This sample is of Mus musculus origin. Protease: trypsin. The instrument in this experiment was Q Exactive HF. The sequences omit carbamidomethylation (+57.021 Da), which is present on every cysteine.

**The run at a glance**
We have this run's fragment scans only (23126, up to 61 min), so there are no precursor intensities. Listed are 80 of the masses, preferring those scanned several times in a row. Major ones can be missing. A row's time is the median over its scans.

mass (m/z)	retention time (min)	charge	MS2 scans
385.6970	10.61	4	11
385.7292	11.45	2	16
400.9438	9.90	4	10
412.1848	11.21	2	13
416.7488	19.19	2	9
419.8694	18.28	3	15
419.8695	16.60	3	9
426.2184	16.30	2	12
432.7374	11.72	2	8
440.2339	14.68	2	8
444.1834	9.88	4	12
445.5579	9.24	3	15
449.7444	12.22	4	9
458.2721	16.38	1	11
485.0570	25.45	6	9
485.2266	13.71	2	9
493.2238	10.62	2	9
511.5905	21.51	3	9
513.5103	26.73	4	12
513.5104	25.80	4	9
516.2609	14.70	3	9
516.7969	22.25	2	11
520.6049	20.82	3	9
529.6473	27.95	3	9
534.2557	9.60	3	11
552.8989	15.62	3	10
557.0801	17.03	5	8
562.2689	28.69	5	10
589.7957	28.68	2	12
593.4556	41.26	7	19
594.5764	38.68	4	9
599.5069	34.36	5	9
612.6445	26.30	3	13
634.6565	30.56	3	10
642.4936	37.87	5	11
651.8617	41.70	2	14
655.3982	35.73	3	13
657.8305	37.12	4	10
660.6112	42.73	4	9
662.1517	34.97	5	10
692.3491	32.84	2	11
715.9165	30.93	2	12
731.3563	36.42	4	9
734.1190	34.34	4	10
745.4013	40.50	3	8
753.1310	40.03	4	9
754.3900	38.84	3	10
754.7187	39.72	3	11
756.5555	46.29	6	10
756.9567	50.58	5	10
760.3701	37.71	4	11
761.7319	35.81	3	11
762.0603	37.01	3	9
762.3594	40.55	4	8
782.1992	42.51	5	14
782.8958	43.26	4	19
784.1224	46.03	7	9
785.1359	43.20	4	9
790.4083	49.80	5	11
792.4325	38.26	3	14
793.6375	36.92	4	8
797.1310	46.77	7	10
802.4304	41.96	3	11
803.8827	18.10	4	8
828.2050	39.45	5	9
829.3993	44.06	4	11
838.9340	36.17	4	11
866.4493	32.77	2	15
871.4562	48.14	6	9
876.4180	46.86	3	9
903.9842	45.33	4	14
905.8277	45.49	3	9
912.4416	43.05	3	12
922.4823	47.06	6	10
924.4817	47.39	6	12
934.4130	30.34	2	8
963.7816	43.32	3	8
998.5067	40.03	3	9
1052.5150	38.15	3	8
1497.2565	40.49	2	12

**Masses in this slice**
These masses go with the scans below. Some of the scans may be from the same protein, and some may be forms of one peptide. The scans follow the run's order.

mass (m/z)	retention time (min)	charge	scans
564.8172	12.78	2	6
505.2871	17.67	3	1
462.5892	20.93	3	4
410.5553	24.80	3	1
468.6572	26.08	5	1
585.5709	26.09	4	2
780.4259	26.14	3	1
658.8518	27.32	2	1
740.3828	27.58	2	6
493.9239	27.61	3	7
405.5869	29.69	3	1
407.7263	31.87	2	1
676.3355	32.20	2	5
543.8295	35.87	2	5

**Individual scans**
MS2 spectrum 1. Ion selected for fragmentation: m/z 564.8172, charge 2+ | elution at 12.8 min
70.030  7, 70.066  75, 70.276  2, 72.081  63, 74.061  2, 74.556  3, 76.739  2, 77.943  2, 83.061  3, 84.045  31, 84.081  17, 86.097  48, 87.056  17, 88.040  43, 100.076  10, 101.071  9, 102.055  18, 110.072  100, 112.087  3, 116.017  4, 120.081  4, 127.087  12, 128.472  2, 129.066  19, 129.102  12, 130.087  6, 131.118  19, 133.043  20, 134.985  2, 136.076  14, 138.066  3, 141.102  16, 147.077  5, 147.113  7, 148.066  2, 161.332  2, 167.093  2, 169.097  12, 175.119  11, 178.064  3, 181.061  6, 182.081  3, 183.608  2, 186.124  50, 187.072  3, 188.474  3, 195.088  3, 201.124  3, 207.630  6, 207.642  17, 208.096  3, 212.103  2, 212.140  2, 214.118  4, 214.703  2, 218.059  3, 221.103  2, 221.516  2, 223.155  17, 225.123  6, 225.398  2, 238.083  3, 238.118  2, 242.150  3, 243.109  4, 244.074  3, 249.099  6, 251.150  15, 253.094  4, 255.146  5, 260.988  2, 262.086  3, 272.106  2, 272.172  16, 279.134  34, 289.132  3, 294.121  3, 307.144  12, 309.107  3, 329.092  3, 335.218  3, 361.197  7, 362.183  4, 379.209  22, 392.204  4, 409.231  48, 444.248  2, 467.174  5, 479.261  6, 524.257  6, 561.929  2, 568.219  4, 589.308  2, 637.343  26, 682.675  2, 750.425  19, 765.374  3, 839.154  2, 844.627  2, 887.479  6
Proposed sequence: LQHLLDHPR
Conf.: very high, 99%
Peaks accounted for: 175.12 y1+; 272.17 y2+; 409.23 y3+; 524.26 y4+; 637.34 y5+; 750.43 y6+; 887.48 y7+; 444.25 y7++; 242.15 b2+; 379.21 b3+; 255.15 y2-NH3+; 392.20 y3-NH3+; 225.12 b2-NH3+; 361.20 b3-H2O+; 362.18 b3-NH3+; 479.26 internal HLLD; 70.07 Imm-P; 84.05 Imm-Q-NH3; 86.10 Imm-L/I; 88.04 Imm-D; 101.07 Imm-Q; 110.07 Imm-H; 112.09 Imm-R-NH3

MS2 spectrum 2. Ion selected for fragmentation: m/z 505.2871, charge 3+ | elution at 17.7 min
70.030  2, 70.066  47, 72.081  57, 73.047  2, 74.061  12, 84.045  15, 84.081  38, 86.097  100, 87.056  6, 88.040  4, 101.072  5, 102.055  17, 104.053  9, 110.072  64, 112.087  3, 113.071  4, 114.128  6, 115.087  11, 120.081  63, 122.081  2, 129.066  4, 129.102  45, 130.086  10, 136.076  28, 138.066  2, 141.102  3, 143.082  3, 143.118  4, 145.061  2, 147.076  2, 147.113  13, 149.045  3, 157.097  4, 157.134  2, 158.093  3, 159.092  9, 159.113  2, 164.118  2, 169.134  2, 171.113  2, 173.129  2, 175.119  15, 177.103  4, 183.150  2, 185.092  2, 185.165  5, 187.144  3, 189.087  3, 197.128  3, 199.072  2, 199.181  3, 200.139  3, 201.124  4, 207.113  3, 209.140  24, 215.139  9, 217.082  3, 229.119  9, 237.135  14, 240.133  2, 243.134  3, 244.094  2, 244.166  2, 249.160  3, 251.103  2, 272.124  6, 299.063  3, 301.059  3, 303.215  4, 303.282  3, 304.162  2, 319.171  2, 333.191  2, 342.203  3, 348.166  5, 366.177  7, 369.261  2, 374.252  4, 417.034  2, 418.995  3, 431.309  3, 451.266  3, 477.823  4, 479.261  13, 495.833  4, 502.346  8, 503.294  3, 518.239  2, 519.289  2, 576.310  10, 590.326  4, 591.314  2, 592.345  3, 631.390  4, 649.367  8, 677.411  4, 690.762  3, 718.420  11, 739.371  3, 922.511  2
Proposed sequence: HVEILGFSEAKRK
Conf.: very high, 99%
Peaks accounted for: 147.11 y1+; 74.06 y1++; 303.22 y2+; 431.31 y3+; 502.35 y4+; 631.39 y5+; 718.42 y6+; 922.51 y8+; 237.14 b2+; 366.18 b3+; 479.26 b4+; 240.13 b4++; 592.35 b5+; 649.37 b6+; 129.10 y1-H2O+; 130.09 y1-NH3+; 348.17 b3-H2O+; 209.14 a2+; 451.27 a4+; 143.12 internal LG-CO; 171.11 internal LG; 189.09 internal SE-CO; 199.07 internal SE-H2O; 200.14 internal AK; 201.12 internal VE-CO; 215.14 internal EI-CO; 217.08 internal SE; 229.12 internal VE; 243.13 internal EI; 342.20 internal VEI; 72.08 Imm-V; 84.05 Imm-E-H2O; 84.08 Imm-K-NH3; 86.10 Imm-L/I; 102.06 Imm-E; 110.07 Imm-H; 112.09 Imm-R-NH3; 120.08 Imm-F
Probable second peptide in the scan: VGDYGSLSGR [z=2] - 157.10 b2+; 175.12 y1+; 272.12 b3+; 319.17 y3+; 519.29 y5+; 576.31 y6+; 739.37 y7+

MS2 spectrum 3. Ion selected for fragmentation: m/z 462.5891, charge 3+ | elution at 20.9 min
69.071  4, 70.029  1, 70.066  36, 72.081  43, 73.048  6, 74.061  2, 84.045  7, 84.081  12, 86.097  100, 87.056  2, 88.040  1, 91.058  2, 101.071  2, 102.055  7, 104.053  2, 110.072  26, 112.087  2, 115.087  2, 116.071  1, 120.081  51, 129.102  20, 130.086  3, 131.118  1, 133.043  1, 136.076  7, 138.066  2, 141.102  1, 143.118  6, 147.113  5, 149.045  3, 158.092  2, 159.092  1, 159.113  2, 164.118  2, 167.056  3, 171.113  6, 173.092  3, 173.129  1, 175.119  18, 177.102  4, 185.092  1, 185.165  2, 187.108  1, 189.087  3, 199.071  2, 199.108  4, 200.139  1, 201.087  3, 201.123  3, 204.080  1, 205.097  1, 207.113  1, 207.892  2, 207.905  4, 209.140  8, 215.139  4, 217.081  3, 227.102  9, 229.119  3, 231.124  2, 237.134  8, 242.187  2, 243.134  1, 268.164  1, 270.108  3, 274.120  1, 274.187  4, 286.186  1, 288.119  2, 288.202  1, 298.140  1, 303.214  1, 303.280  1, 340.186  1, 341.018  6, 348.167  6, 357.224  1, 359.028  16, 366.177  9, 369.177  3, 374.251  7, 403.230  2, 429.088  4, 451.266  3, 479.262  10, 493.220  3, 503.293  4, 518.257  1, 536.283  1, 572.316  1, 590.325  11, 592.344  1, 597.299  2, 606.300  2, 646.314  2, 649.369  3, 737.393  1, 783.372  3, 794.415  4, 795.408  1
Relative to scan 2, this peptide measures about 128.09 Da lighter. The peaks in common include that scan's b2+, b3+, b4+, b5+ and b6+. Shifted by that mass: scan 2's y2+ to 175.12 (y1+ here), y3+ to 303.21 (y2+ here), y4+ to 374.25 (y3+ here), y5+ to 503.29 (y4+ here), y6+ to 590.33 (y5+ here).
Proposed sequence: HVEILGFSEAKR
Conf.: very high, 99%
Peaks accounted for: 175.12 y1+; 303.21 y2+; 374.25 y3+; 503.29 y4+; 590.33 y5+; 737.39 y6+; 794.42 y7+; 237.13 b2+; 366.18 b3+; 479.26 b4+; 592.34 b5+; 649.37 b6+; 158.09 y1-NH3+; 286.19 y2-NH3+; 357.22 y3-NH3+; 572.32 y5-H2O+; 348.17 b3-H2O+; 209.14 a2+; 451.27 a4+; 143.12 internal LG-CO; 171.11 internal LG; 173.09 internal EA-CO; 177.10 internal GF-CO; 189.09 internal SE-CO; 199.07 internal SE-H2O; 200.14 internal AK; 201.09 internal EA; 201.12 internal VE-CO; 205.10 internal GF; 215.14 internal EI-CO; 217.08 internal SE; 229.12 internal VE; 243.13 internal EI; 270.11 internal SEA-H2O; 288.12 internal SEA; 72.08 Imm-V; 84.05 Imm-E-H2O; 84.08 Imm-K-NH3; 86.10 Imm-L/I; 102.06 Imm-E; 110.07 Imm-H; 112.09 Imm-R-NH3; 120.08 Imm-F

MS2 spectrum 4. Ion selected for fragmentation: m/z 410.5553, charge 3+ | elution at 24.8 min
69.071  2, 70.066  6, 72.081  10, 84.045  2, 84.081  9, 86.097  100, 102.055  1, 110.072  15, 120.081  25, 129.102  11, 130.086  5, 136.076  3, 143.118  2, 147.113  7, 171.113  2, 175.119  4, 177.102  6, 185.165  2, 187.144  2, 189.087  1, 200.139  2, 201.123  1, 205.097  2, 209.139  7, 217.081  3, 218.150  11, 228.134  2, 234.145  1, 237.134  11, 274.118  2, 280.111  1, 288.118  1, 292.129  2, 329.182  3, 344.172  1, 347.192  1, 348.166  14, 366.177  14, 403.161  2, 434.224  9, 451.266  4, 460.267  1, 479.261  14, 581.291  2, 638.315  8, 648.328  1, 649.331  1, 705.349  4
Relative to scan 3, this peptide measures about 156.10 Da lighter. The peaks in common include that scan's b2+, b3+ and b4+. Moved by the same mass: that scan's y2+ to 147.11 (y1+ here), y3+ to 218.15 (y2+ here), y4+ to 347.19 (y3+ here), y5+ to 434.22 (y4+ here), y6+ to 581.29 (y5+ here).
Proposed sequence: HVEILGFSEAK
Conf.: very high, 99%
Peaks accounted for: 147.11 y1+; 218.15 y2+; 347.19 y3+; 434.22 y4+; 581.29 y5+; 638.32 y6+; 237.13 b2+; 366.18 b3+; 479.26 b4+; 129.10 y1-H2O+; 130.09 y1-NH3+; 200.14 y2-H2O+; 201.12 y2-NH3+; 329.18 y3-H2O+; 348.17 b3-H2O+; 209.14 a2+; 451.27 a4+; 177.10 internal GF-CO; 189.09 internal SE-CO; 205.10 internal GF; 217.08 internal SE; 274.12 internal GFS-H2O; 288.12 internal SEA; 292.13 internal GFS; 72.08 Imm-V; 84.05 Imm-E-H2O; 84.08 Imm-K-NH3; 86.10 Imm-L/I; 102.06 Imm-E; 110.07 Imm-H; 120.08 Imm-F
Probable second peptide in the scan: LGGMVWR [z=2] - 171.11 b2+; 175.12 y1+; 228.13 b3+; 460.27 y3+; 648.33 y5+; 705.35 y6+

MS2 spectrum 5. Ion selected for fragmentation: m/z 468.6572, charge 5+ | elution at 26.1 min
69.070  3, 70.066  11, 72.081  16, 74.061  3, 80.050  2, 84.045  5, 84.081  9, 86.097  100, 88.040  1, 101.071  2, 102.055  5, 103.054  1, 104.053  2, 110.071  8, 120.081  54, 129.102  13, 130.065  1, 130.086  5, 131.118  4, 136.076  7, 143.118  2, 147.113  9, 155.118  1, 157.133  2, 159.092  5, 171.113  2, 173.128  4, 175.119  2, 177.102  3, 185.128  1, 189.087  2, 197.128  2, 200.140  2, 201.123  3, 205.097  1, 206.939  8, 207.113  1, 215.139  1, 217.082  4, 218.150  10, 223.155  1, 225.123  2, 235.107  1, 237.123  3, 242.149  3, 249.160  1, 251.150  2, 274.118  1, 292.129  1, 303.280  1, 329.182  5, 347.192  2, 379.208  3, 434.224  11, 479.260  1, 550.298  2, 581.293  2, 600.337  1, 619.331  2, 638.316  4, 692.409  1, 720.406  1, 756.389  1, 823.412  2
Against scan 4, this peptide measures about 1109.61 Da heavier. The peaks in common include scan 4's y1+, y2+, y3+, y4+, y5+ and y6+.
Proposed sequence: LQHLLDHPRHVEILGFSEAK
Conf.: high, 90%
Peaks accounted for: 147.11 y1+; 74.06 y1++; 218.15 y2+; 347.19 y3+; 434.22 y4+; 581.29 y5+; 638.32 y6+; 242.15 b2+; 379.21 b3+; 720.41 b6+; 129.10 y1-H2O+; 130.09 y1-NH3+; 200.14 y2-H2O+; 201.12 y2-NH3+; 329.18 y3-H2O+; 225.12 b2-NH3+; 692.41 a6+; 143.12 internal LG-CO; 171.11 internal LG; 177.10 internal GF-CO; 189.09 internal SE-CO; 205.10 internal GF; 207.11 internal FS-CO; 217.08 internal SE; 223.16 internal HL-CO; 235.11 internal FS; 251.15 internal HL; 274.12 internal GFS-H2O; 292.13 internal GFS; 479.26 internal HLLD; 619.33 internal PRHVE; 70.07 Imm-P; 72.08 Imm-V; 84.05 Imm-E-H2O; 84.08 Imm-K-NH3; 86.10 Imm-L/I; 88.04 Imm-D; 101.07 Imm-Q; 102.06 Imm-E; 110.07 Imm-H; 120.08 Imm-F

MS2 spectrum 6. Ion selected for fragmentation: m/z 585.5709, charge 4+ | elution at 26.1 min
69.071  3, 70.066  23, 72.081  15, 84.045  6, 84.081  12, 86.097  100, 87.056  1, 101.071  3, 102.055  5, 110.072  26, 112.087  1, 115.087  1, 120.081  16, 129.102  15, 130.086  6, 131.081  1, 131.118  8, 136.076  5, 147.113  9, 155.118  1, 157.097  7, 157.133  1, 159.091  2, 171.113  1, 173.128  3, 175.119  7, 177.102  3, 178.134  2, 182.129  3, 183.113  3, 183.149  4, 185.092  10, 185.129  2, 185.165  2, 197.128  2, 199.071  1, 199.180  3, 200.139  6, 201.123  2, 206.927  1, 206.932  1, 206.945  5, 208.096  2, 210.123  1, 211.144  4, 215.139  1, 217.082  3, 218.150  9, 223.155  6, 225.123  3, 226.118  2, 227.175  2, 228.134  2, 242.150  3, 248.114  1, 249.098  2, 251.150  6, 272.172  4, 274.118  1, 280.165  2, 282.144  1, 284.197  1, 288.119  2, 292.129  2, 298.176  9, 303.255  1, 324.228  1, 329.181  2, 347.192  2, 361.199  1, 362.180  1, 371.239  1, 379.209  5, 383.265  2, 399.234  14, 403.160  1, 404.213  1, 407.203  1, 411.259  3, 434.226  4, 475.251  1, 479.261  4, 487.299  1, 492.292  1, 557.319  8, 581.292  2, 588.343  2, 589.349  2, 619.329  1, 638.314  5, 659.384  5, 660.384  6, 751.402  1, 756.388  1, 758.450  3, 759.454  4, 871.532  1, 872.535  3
Same neutral mass as scan 5, at another charge and at about the same time. Shared peaks include that scan's b2+, b3+, y1+, y2+, y3+, y4+, y5+ and y6+.
Proposed sequence: LQHLLDHPRHVEILGFSEAK
Conf.: very high, 99%
Peaks accounted for: 147.11 y1+; 218.15 y2+; 347.19 y3+; 434.23 y4+; 581.29 y5+; 638.31 y6+; 751.40 y7+; 242.15 b2+; 379.21 b3+; 492.29 b4+; 129.10 y1-H2O+; 130.09 y1-NH3+; 200.14 y2-H2O+; 201.12 y2-NH3+; 329.18 y3-H2O+; 282.14 y5-H2O++; 225.12 b2-NH3+; 361.20 b3-H2O+; 362.18 b3-NH3+; 171.11 internal LG; 199.07 internal SE-H2O; 199.18 internal LL-CO; 217.08 internal SE; 223.16 internal HL-CO; 227.18 internal LL; 251.15 internal HL; 274.12 internal GFS-H2O; 284.20 internal ILG; 288.12 internal SEA; 292.13 internal GFS; 479.26 internal HLLD; 619.33 internal PRHVE; 70.07 Imm-P; 72.08 Imm-V; 84.05 Imm-E-H2O; 84.08 Imm-K-NH3; 86.10 Imm-L/I; 101.07 Imm-Q; 102.06 Imm-E; 110.07 Imm-H; 112.09 Imm-R-NH3; 120.08 Imm-F
Probable second peptide in the scan: SPILVATAVAAR [z=2] - 175.12 y1+; 185.09 b2+; 298.18 b3+; 411.26 b4+; 487.30 y5+; 588.34 y6+; 659.38 y7+; 758.45 y8+; 871.53 y9+

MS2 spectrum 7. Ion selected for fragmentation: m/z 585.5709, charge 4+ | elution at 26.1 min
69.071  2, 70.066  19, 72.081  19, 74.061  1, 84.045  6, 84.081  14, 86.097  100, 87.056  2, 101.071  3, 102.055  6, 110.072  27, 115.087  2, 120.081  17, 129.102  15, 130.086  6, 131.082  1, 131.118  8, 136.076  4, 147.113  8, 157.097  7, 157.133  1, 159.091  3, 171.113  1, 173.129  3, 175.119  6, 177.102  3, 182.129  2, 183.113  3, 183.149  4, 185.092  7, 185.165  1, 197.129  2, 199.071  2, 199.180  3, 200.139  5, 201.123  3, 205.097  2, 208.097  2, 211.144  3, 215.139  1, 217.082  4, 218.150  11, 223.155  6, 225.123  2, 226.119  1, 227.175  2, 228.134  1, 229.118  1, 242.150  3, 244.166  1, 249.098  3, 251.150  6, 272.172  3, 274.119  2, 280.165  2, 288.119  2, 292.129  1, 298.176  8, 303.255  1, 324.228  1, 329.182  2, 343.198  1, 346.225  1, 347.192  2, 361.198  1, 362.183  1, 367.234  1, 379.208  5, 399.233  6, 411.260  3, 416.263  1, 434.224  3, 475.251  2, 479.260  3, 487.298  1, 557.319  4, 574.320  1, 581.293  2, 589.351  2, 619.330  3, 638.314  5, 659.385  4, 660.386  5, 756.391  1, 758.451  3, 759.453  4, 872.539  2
The same precursor as scan 6 and at about the same time. Recurring here: that scan's b2+, b3+, y1+, y2+, y3+, y4+, y5+ and y6+.
Proposed sequence: LQHLLDHPRHVEILGFSEAK
Conf.: high, 90%
Peaks accounted for: 147.11 y1+; 74.06 y1++; 218.15 y2+; 347.19 y3+; 434.22 y4+; 581.29 y5+; 638.31 y6+; 242.15 b2+; 379.21 b3+; 129.10 y1-H2O+; 130.09 y1-NH3+; 200.14 y2-H2O+; 201.12 y2-NH3+; 329.18 y3-H2O+; 225.12 b2-NH3+; 361.20 b3-H2O+; 362.18 b3-NH3+; 171.11 internal LG; 177.10 internal GF-CO; 199.07 internal SE-H2O; 199.18 internal LL-CO; 205.10 internal GF; 217.08 internal SE; 223.16 internal HL-CO; 227.18 internal LL; 229.12 internal LD; 251.15 internal HL; 274.12 internal GFS-H2O; 288.12 internal SEA; 292.13 internal GFS; 479.26 internal HLLD; 619.33 internal PRHVE; 70.07 Imm-P; 72.08 Imm-V; 84.05 Imm-E-H2O; 84.08 Imm-K-NH3; 86.10 Imm-L/I; 101.07 Imm-Q; 102.06 Imm-E; 110.07 Imm-H; 120.08 Imm-F
Probable second peptide in the scan: SPILVATAVAAR [z=2] - 175.12 y1+; 185.09 b2+; 298.18 b3+; 411.26 b4+; 416.26 y4+; 487.30 y5+; 659.39 y7+; 758.45 y8+

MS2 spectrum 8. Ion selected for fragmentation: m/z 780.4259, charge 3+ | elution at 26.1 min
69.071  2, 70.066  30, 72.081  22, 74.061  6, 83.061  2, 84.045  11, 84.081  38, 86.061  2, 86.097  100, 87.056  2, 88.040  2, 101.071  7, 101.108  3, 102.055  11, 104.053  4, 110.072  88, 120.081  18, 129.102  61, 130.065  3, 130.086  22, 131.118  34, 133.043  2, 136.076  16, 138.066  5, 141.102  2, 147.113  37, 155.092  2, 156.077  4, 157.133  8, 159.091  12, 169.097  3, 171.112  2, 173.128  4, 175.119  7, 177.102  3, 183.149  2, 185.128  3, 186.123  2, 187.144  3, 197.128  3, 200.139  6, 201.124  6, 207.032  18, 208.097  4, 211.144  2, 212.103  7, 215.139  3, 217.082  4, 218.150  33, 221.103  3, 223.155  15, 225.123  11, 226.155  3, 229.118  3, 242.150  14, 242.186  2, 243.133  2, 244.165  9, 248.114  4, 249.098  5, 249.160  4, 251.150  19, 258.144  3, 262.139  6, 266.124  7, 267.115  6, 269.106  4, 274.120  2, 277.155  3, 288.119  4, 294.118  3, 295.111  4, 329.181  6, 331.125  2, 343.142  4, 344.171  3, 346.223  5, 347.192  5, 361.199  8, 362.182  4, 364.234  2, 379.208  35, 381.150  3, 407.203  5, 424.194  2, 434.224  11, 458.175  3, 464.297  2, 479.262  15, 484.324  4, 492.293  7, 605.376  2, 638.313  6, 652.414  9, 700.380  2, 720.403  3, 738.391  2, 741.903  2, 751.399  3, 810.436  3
Same neutral mass as scan 6, at another charge and at about the same time. Shared peaks include scan 6's b3+, b4+, y1+, y2+, y3+, y4+, y6+ and y7+.
Proposed sequence: LQHLLDHPRHVEILGFSEAK
Conf.: very high, 99%
Peaks accounted for: 147.11 y1+; 74.06 y1++; 218.15 y2+; 347.19 y3+; 434.22 y4+; 638.31 y6+; 751.40 y7+; 741.90 y13++; 810.44 y14++; 242.15 b2+; 379.21 b3+; 492.29 b4+; 605.38 b5+; 720.40 b6+; 738.39 b12++; 129.10 y1-H2O+; 130.09 y1-NH3+; 200.14 y2-H2O+; 201.12 y2-NH3+; 329.18 y3-H2O+; 225.12 b2-NH3+; 361.20 b3-H2O+; 362.18 b3-NH3+; 464.30 a4+; 171.11 internal LG; 215.14 internal EI-CO; 217.08 internal SE; 223.16 internal HL-CO; 229.12 internal LD; 243.13 internal EI; 251.15 internal HL; 266.12 internal QH; 288.12 internal SEA; 364.23 internal HLL; 479.26 internal HLLD; 70.07 Imm-P; 72.08 Imm-V; 84.05 Imm-E-H2O; 84.08 Imm-K-NH3; 86.10 Imm-L/I; 88.04 Imm-D; 101.07 Imm-Q; 101.11 Imm-K; 102.06 Imm-E; 110.07 Imm-H; 120.08 Imm-F

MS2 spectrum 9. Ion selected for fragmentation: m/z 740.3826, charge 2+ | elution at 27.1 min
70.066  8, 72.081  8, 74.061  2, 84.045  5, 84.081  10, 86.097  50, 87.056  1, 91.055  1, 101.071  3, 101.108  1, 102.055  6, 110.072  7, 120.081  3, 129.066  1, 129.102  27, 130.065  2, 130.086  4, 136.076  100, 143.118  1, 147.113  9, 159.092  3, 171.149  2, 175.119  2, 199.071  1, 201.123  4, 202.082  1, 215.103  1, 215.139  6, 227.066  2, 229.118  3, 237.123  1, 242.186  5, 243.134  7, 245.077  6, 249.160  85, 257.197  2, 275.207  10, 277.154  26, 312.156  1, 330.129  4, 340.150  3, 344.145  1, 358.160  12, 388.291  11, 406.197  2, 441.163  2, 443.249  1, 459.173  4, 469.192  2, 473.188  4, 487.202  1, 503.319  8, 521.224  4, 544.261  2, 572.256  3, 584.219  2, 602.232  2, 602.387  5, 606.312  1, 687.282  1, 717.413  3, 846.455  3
Proposed sequence: YLEDLEDVDLKK
Conf.: very high, 99%
Peaks accounted for: 147.11 y1+; 275.21 y2+; 388.29 y3+; 503.32 y4+; 602.39 y5+; 717.41 y6+; 846.46 y7+; 277.15 b2+; 406.20 b3+; 521.22 b4+; 129.10 y1-H2O+; 130.09 y1-NH3+; 257.20 y2-H2O+; 249.16 a2+; 201.12 internal DL-CO; 215.10 internal DV; 215.14 internal LE-CO; 227.07 internal ED-H2O; 229.12 internal DL; 242.19 internal LK; 243.13 internal LE; 245.08 internal ED; 330.13 internal DVD; 340.15 internal LED-H2O; 344.15 internal EDV; 358.16 internal LED; 459.17 internal EDVD; 473.19 internal DLED; 487.20 internal EDLE; 72.08 Imm-V; 84.05 Imm-E-H2O; 84.08 Imm-K-NH3; 86.10 Imm-L/I; 101.11 Imm-K; 102.06 Imm-E; 136.08 Imm-Y

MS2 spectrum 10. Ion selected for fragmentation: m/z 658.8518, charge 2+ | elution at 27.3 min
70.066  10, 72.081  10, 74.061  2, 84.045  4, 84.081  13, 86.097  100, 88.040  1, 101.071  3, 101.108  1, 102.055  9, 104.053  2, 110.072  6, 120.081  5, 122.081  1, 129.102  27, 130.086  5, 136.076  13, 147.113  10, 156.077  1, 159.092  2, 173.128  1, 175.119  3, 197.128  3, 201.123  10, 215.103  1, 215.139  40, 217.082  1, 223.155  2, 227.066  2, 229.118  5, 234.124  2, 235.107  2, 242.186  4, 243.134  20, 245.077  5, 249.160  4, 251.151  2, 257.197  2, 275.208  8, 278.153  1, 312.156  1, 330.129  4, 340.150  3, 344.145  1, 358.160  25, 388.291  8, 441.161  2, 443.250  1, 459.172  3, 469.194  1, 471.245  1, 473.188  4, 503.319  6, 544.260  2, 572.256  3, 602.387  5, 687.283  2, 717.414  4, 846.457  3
Relative to scan 9, this peptide measures about 163.06 Da lighter. The peaks in common include scan 9's y1+, y2+, y3+, y4+, y5+, y6+ and y7+. Moved by the same mass: that scan's b3+ to 243.13 (b2+ here), b4+ to 358.16 (b3+ here).
Proposed sequence: LEDLEDVDLKK
Conf.: very high, 99%
Peaks accounted for: 147.11 y1+; 275.21 y2+; 388.29 y3+; 503.32 y4+; 602.39 y5+; 717.41 y6+; 846.46 y7+; 243.13 b2+; 358.16 b3+; 471.25 b4+; 129.10 y1-H2O+; 130.09 y1-NH3+; 257.20 y2-H2O+; 340.15 b3-H2O+; 215.14 a2+; 443.25 a4+; 201.12 internal DL-CO; 215.10 internal DV; 217.08 internal ED-CO; 227.07 internal ED-H2O; 229.12 internal DL; 242.19 internal LK; 245.08 internal ED; 330.13 internal DVD; 344.15 internal EDV; 459.17 internal EDVD; 473.19 internal DLED; 72.08 Imm-V; 84.05 Imm-E-H2O; 84.08 Imm-K-NH3; 86.10 Imm-L/I; 88.04 Imm-D; 101.11 Imm-K; 102.06 Imm-E

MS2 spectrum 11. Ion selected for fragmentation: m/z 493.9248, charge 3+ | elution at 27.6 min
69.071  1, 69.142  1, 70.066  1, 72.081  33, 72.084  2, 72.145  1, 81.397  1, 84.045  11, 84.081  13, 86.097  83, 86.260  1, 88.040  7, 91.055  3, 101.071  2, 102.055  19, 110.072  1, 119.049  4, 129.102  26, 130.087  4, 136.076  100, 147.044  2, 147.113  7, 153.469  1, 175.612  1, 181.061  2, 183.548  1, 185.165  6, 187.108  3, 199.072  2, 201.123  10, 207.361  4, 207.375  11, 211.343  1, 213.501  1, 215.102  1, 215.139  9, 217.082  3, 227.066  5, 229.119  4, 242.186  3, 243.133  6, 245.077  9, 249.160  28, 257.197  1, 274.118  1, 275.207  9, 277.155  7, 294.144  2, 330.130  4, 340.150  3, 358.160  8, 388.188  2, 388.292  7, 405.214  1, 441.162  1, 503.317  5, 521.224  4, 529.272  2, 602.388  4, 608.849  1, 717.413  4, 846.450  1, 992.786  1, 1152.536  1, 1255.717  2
The same neutral mass as scan 9, at another charge and at about the same time. Shared peaks include scan 9's b4+, y1+, y2+, y3+, y4+, y5+, y6+ and y7+.
Proposed sequence: YLEDLEDVDLKK
Conf.: very high, 99%
Peaks accounted for: 147.11 y1+; 275.21 y2+; 388.29 y3+; 503.32 y4+; 602.39 y5+; 717.41 y6+; 846.45 y7+; 277.16 b2+; 521.22 b4+; 129.10 y1-H2O+; 130.09 y1-NH3+; 257.20 y2-H2O+; 529.27 y9-NH3++; 388.19 b3-H2O+; 249.16 a2+; 187.11 internal DV-CO; 201.12 internal DL-CO; 215.10 internal DV; 215.14 internal LE-CO; 217.08 internal ED-CO; 227.07 internal ED-H2O; 229.12 internal DL; 242.19 internal LK; 243.13 internal LE; 245.08 internal ED; 330.13 internal DVD; 340.15 internal LED-H2O; 358.16 internal LED; 72.08 Imm-V; 84.05 Imm-E-H2O; 84.08 Imm-K-NH3; 86.10 Imm-L/I; 88.04 Imm-D; 102.06 Imm-E; 136.08 Imm-Y

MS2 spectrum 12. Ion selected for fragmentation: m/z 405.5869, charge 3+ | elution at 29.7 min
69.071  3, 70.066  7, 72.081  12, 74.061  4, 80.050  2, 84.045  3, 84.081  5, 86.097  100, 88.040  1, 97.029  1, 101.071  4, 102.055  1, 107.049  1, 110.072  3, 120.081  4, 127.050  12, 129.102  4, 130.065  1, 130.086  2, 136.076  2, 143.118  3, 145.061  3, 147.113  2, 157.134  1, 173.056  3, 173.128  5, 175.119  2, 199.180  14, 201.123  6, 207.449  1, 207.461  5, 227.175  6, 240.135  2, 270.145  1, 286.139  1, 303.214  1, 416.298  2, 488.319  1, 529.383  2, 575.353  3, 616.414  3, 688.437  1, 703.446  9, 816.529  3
Proposed sequence: GDILLSSLIRK
Conf.: very high, 99%
Peaks accounted for: 147.11 y1+; 74.06 y1++; 303.21 y2+; 416.30 y3+; 529.38 y4+; 616.41 y5+; 703.45 y6+; 816.53 y7+; 173.06 b2+; 286.14 b3+; 129.10 y1-H2O+; 130.09 y1-NH3+; 145.06 a2+; 173.13 internal LS-CO; 199.18 internal IL-CO; 201.12 internal LS; 227.18 internal IL; 84.08 Imm-K-NH3; 86.10 Imm-L/I; 88.04 Imm-D

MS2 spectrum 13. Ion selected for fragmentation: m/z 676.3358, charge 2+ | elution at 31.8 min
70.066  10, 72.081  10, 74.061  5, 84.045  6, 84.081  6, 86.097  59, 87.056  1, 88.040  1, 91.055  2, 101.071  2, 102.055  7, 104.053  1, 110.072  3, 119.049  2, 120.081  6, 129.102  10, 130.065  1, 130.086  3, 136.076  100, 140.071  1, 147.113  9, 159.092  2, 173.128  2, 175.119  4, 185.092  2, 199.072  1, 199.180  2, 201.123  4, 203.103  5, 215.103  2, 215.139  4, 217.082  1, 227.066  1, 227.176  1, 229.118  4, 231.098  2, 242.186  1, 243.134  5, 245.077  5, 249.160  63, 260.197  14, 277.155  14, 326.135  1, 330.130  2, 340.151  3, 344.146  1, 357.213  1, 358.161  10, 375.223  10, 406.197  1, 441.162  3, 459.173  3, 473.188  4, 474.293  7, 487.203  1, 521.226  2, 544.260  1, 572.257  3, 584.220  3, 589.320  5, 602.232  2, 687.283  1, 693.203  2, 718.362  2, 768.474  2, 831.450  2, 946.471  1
Compared with scan 9, the neutral mass is about 128.09 Da lighter. Recurring here: that scan's b2+, b3+, b4+ and y1+. Moved by the same mass: scan 9's y3+ to 260.20 (y2+ here), y4+ to 375.22 (y3+ here), y5+ to 474.29 (y4+ here), y6+ to 589.32 (y5+ here), y7+ to 718.36 (y6+ here).
Proposed sequence: YLEDLEDVDLK
Conf.: very high, 99%
Peaks accounted for: 147.11 y1+; 260.20 y2+; 375.22 y3+; 474.29 y4+; 589.32 y5+; 718.36 y6+; 831.45 y7+; 946.47 y8+; 277.16 b2+; 406.20 b3+; 521.23 b4+; 129.10 y1-H2O+; 130.09 y1-NH3+; 242.19 y2-H2O+; 357.21 y3-H2O+; 249.16 a2+; 201.12 internal DL-CO; 215.10 internal DV; 215.14 internal LE-CO; 217.08 internal ED-CO; 227.07 internal ED-H2O; 229.12 internal DL; 243.13 internal LE; 245.08 internal ED; 326.14 internal EDV-H2O; 330.13 internal DVD; 340.15 internal LED-H2O; 344.15 internal EDV; 358.16 internal LED; 459.17 internal EDVD; 473.19 internal DLED; 487.20 internal EDLE; 72.08 Imm-V; 84.05 Imm-E-H2O; 84.08 Imm-K-NH3; 86.10 Imm-L/I; 88.04 Imm-D; 102.06 Imm-E; 136.08 Imm-Y

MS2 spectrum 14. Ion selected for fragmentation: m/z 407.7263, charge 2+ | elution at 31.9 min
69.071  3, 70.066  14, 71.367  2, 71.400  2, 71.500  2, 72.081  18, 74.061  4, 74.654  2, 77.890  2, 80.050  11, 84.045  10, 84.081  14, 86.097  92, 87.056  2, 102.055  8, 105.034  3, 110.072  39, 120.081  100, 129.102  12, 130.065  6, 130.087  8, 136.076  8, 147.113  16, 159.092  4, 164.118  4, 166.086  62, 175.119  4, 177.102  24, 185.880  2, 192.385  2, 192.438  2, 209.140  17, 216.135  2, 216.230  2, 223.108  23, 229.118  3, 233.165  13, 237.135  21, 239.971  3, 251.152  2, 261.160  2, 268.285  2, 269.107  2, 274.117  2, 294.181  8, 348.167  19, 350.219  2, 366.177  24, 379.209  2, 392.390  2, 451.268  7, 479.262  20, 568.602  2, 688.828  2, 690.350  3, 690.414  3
Compared with scan 4, the neutral mass is about 415.21 Da lighter. The peaks in common include that scan's b2+, b3+ and b4+. Moved by the same mass: scan 4's y5+ to 166.09 (y1+ here), y6+ to 223.11 (y2+ here).
Proposed sequence: HVEILGF
Conf.: high, 90%
Peaks accounted for: 166.09 y1+; 223.11 y2+; 237.14 b2+; 366.18 b3+; 479.26 b4+; 348.17 b3-H2O+; 209.14 a2+; 451.27 a4+; 229.12 internal VE; 72.08 Imm-V; 84.05 Imm-E-H2O; 86.10 Imm-L/I; 102.06 Imm-E; 110.07 Imm-H; 120.08 Imm-F

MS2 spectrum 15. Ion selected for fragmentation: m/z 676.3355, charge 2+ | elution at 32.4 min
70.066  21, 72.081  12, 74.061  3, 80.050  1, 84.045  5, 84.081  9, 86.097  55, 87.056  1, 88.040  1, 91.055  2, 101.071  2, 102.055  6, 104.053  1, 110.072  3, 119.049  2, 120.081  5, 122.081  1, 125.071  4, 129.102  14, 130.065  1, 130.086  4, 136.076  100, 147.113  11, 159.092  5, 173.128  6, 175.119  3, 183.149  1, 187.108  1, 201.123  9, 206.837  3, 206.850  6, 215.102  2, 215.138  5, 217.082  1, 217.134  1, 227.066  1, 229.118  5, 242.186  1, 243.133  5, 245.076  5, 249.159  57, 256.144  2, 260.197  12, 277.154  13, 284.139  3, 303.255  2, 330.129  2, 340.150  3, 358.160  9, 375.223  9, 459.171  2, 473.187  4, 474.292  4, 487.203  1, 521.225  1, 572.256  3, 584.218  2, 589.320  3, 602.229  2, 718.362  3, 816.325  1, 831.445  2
Same precursor as scan 13. Shared peaks include scan 13's b4+, y1+, y2+, y3+, y4+, y5+, y6+ and y7+.
Proposed sequence: YLEDLEDVDLK
Conf.: very high, 99%
Peaks accounted for: 147.11 y1+; 260.20 y2+; 375.22 y3+; 474.29 y4+; 589.32 y5+; 718.36 y6+; 831.45 y7+; 277.15 b2+; 521.23 b4+; 129.10 y1-H2O+; 130.09 y1-NH3+; 242.19 y2-H2O+; 249.16 a2+; 187.11 internal DV-CO; 201.12 internal DL-CO; 215.10 internal DV; 215.14 internal LE-CO; 217.08 internal ED-CO; 227.07 internal ED-H2O; 229.12 internal DL; 243.13 internal LE; 245.08 internal ED; 330.13 internal DVD; 340.15 internal LED-H2O; 358.16 internal LED; 459.17 internal EDVD; 473.19 internal DLED; 487.20 internal EDLE; 72.08 Imm-V; 84.05 Imm-E-H2O; 84.08 Imm-K-NH3; 86.10 Imm-L/I; 88.04 Imm-D; 102.06 Imm-E; 136.08 Imm-Y

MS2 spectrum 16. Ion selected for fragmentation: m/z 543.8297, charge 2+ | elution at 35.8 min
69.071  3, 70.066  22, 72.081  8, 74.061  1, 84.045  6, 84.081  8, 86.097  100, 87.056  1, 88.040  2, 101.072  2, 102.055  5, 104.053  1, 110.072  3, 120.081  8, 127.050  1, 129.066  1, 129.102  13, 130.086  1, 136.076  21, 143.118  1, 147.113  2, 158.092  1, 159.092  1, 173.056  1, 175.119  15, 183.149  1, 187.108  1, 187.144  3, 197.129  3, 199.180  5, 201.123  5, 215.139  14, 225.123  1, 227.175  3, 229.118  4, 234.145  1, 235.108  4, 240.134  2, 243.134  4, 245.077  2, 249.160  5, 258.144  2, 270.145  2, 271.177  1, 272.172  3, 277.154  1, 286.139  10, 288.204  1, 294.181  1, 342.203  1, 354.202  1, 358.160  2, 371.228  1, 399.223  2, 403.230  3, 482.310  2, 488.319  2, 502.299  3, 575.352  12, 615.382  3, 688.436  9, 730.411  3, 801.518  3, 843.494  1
Relative to scan 12, the neutral mass is about 128.09 Da lighter. The peaks in common include scan 12's b2+ and b3+. Moved by the same mass: scan 12's y2+ to 175.12 (y1+ here), y3+ to 288.20 (y2+ here), y5+ to 488.32 (y4+ here), y6+ to 575.35 (y5+ here), y7+ to 688.44 (y6+ here).
Proposed sequence: GDILLSSLIR
Conf.: very high, 99%
Peaks accounted for: 175.12 y1+; 288.20 y2+; 488.32 y4+; 575.35 y5+; 688.44 y6+; 801.52 y7+; 173.06 b2+; 286.14 b3+; 399.22 b4+; 158.09 y1-NH3+; 271.18 y2-NH3+; 258.14 a3+; 371.23 a4+; 199.18 internal IL-CO; 201.12 internal LS; 227.18 internal IL; 229.12 internal DI; 342.20 internal DIL; 86.10 Imm-L/I; 88.04 Imm-D

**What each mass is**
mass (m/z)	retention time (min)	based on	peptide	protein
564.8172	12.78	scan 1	LQHLLDHPR	Nlrp3
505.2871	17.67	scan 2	HVEILGFSEAKRK	Nlrp3
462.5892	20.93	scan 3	HVEILGFSEAKR	Nlrp3
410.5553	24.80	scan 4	HVEILGFSEAK	Nlrp3
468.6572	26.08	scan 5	LQHLLDHPRHVEILGFSEAK	Nlrp3
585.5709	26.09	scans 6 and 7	LQHLLDHPRHVEILGFSEAK	Nlrp3
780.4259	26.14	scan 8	LQHLLDHPRHVEILGFSEAK	Nlrp3
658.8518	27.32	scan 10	LEDLEDVDLKK	Nlrp3
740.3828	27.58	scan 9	YLEDLEDVDLKK	Nlrp3
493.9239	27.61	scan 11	YLEDLEDVDLKK	Nlrp3
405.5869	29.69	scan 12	GDILLSSLIRK	Nlrp3
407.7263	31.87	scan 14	HVEILGF	Nlrp3 (or a close relative)
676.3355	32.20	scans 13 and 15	YLEDLEDVDLK	Nlrp3
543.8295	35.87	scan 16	GDILLSSLIR	Nlrp3

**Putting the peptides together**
- Scans 1, 2, 3, 4, 5, 6, 7, 8, 9, 10, 11, 12, 13, 14, 15 and 16: 11 peptides of NACHT, LRR and PYD domains-containing protein 3 (Nlrp3, Q8R4B8). These scans cover residues 11-22, 324-334 and 354-375 of its 1033 residues. 1 of the peptides could also come from a close relative.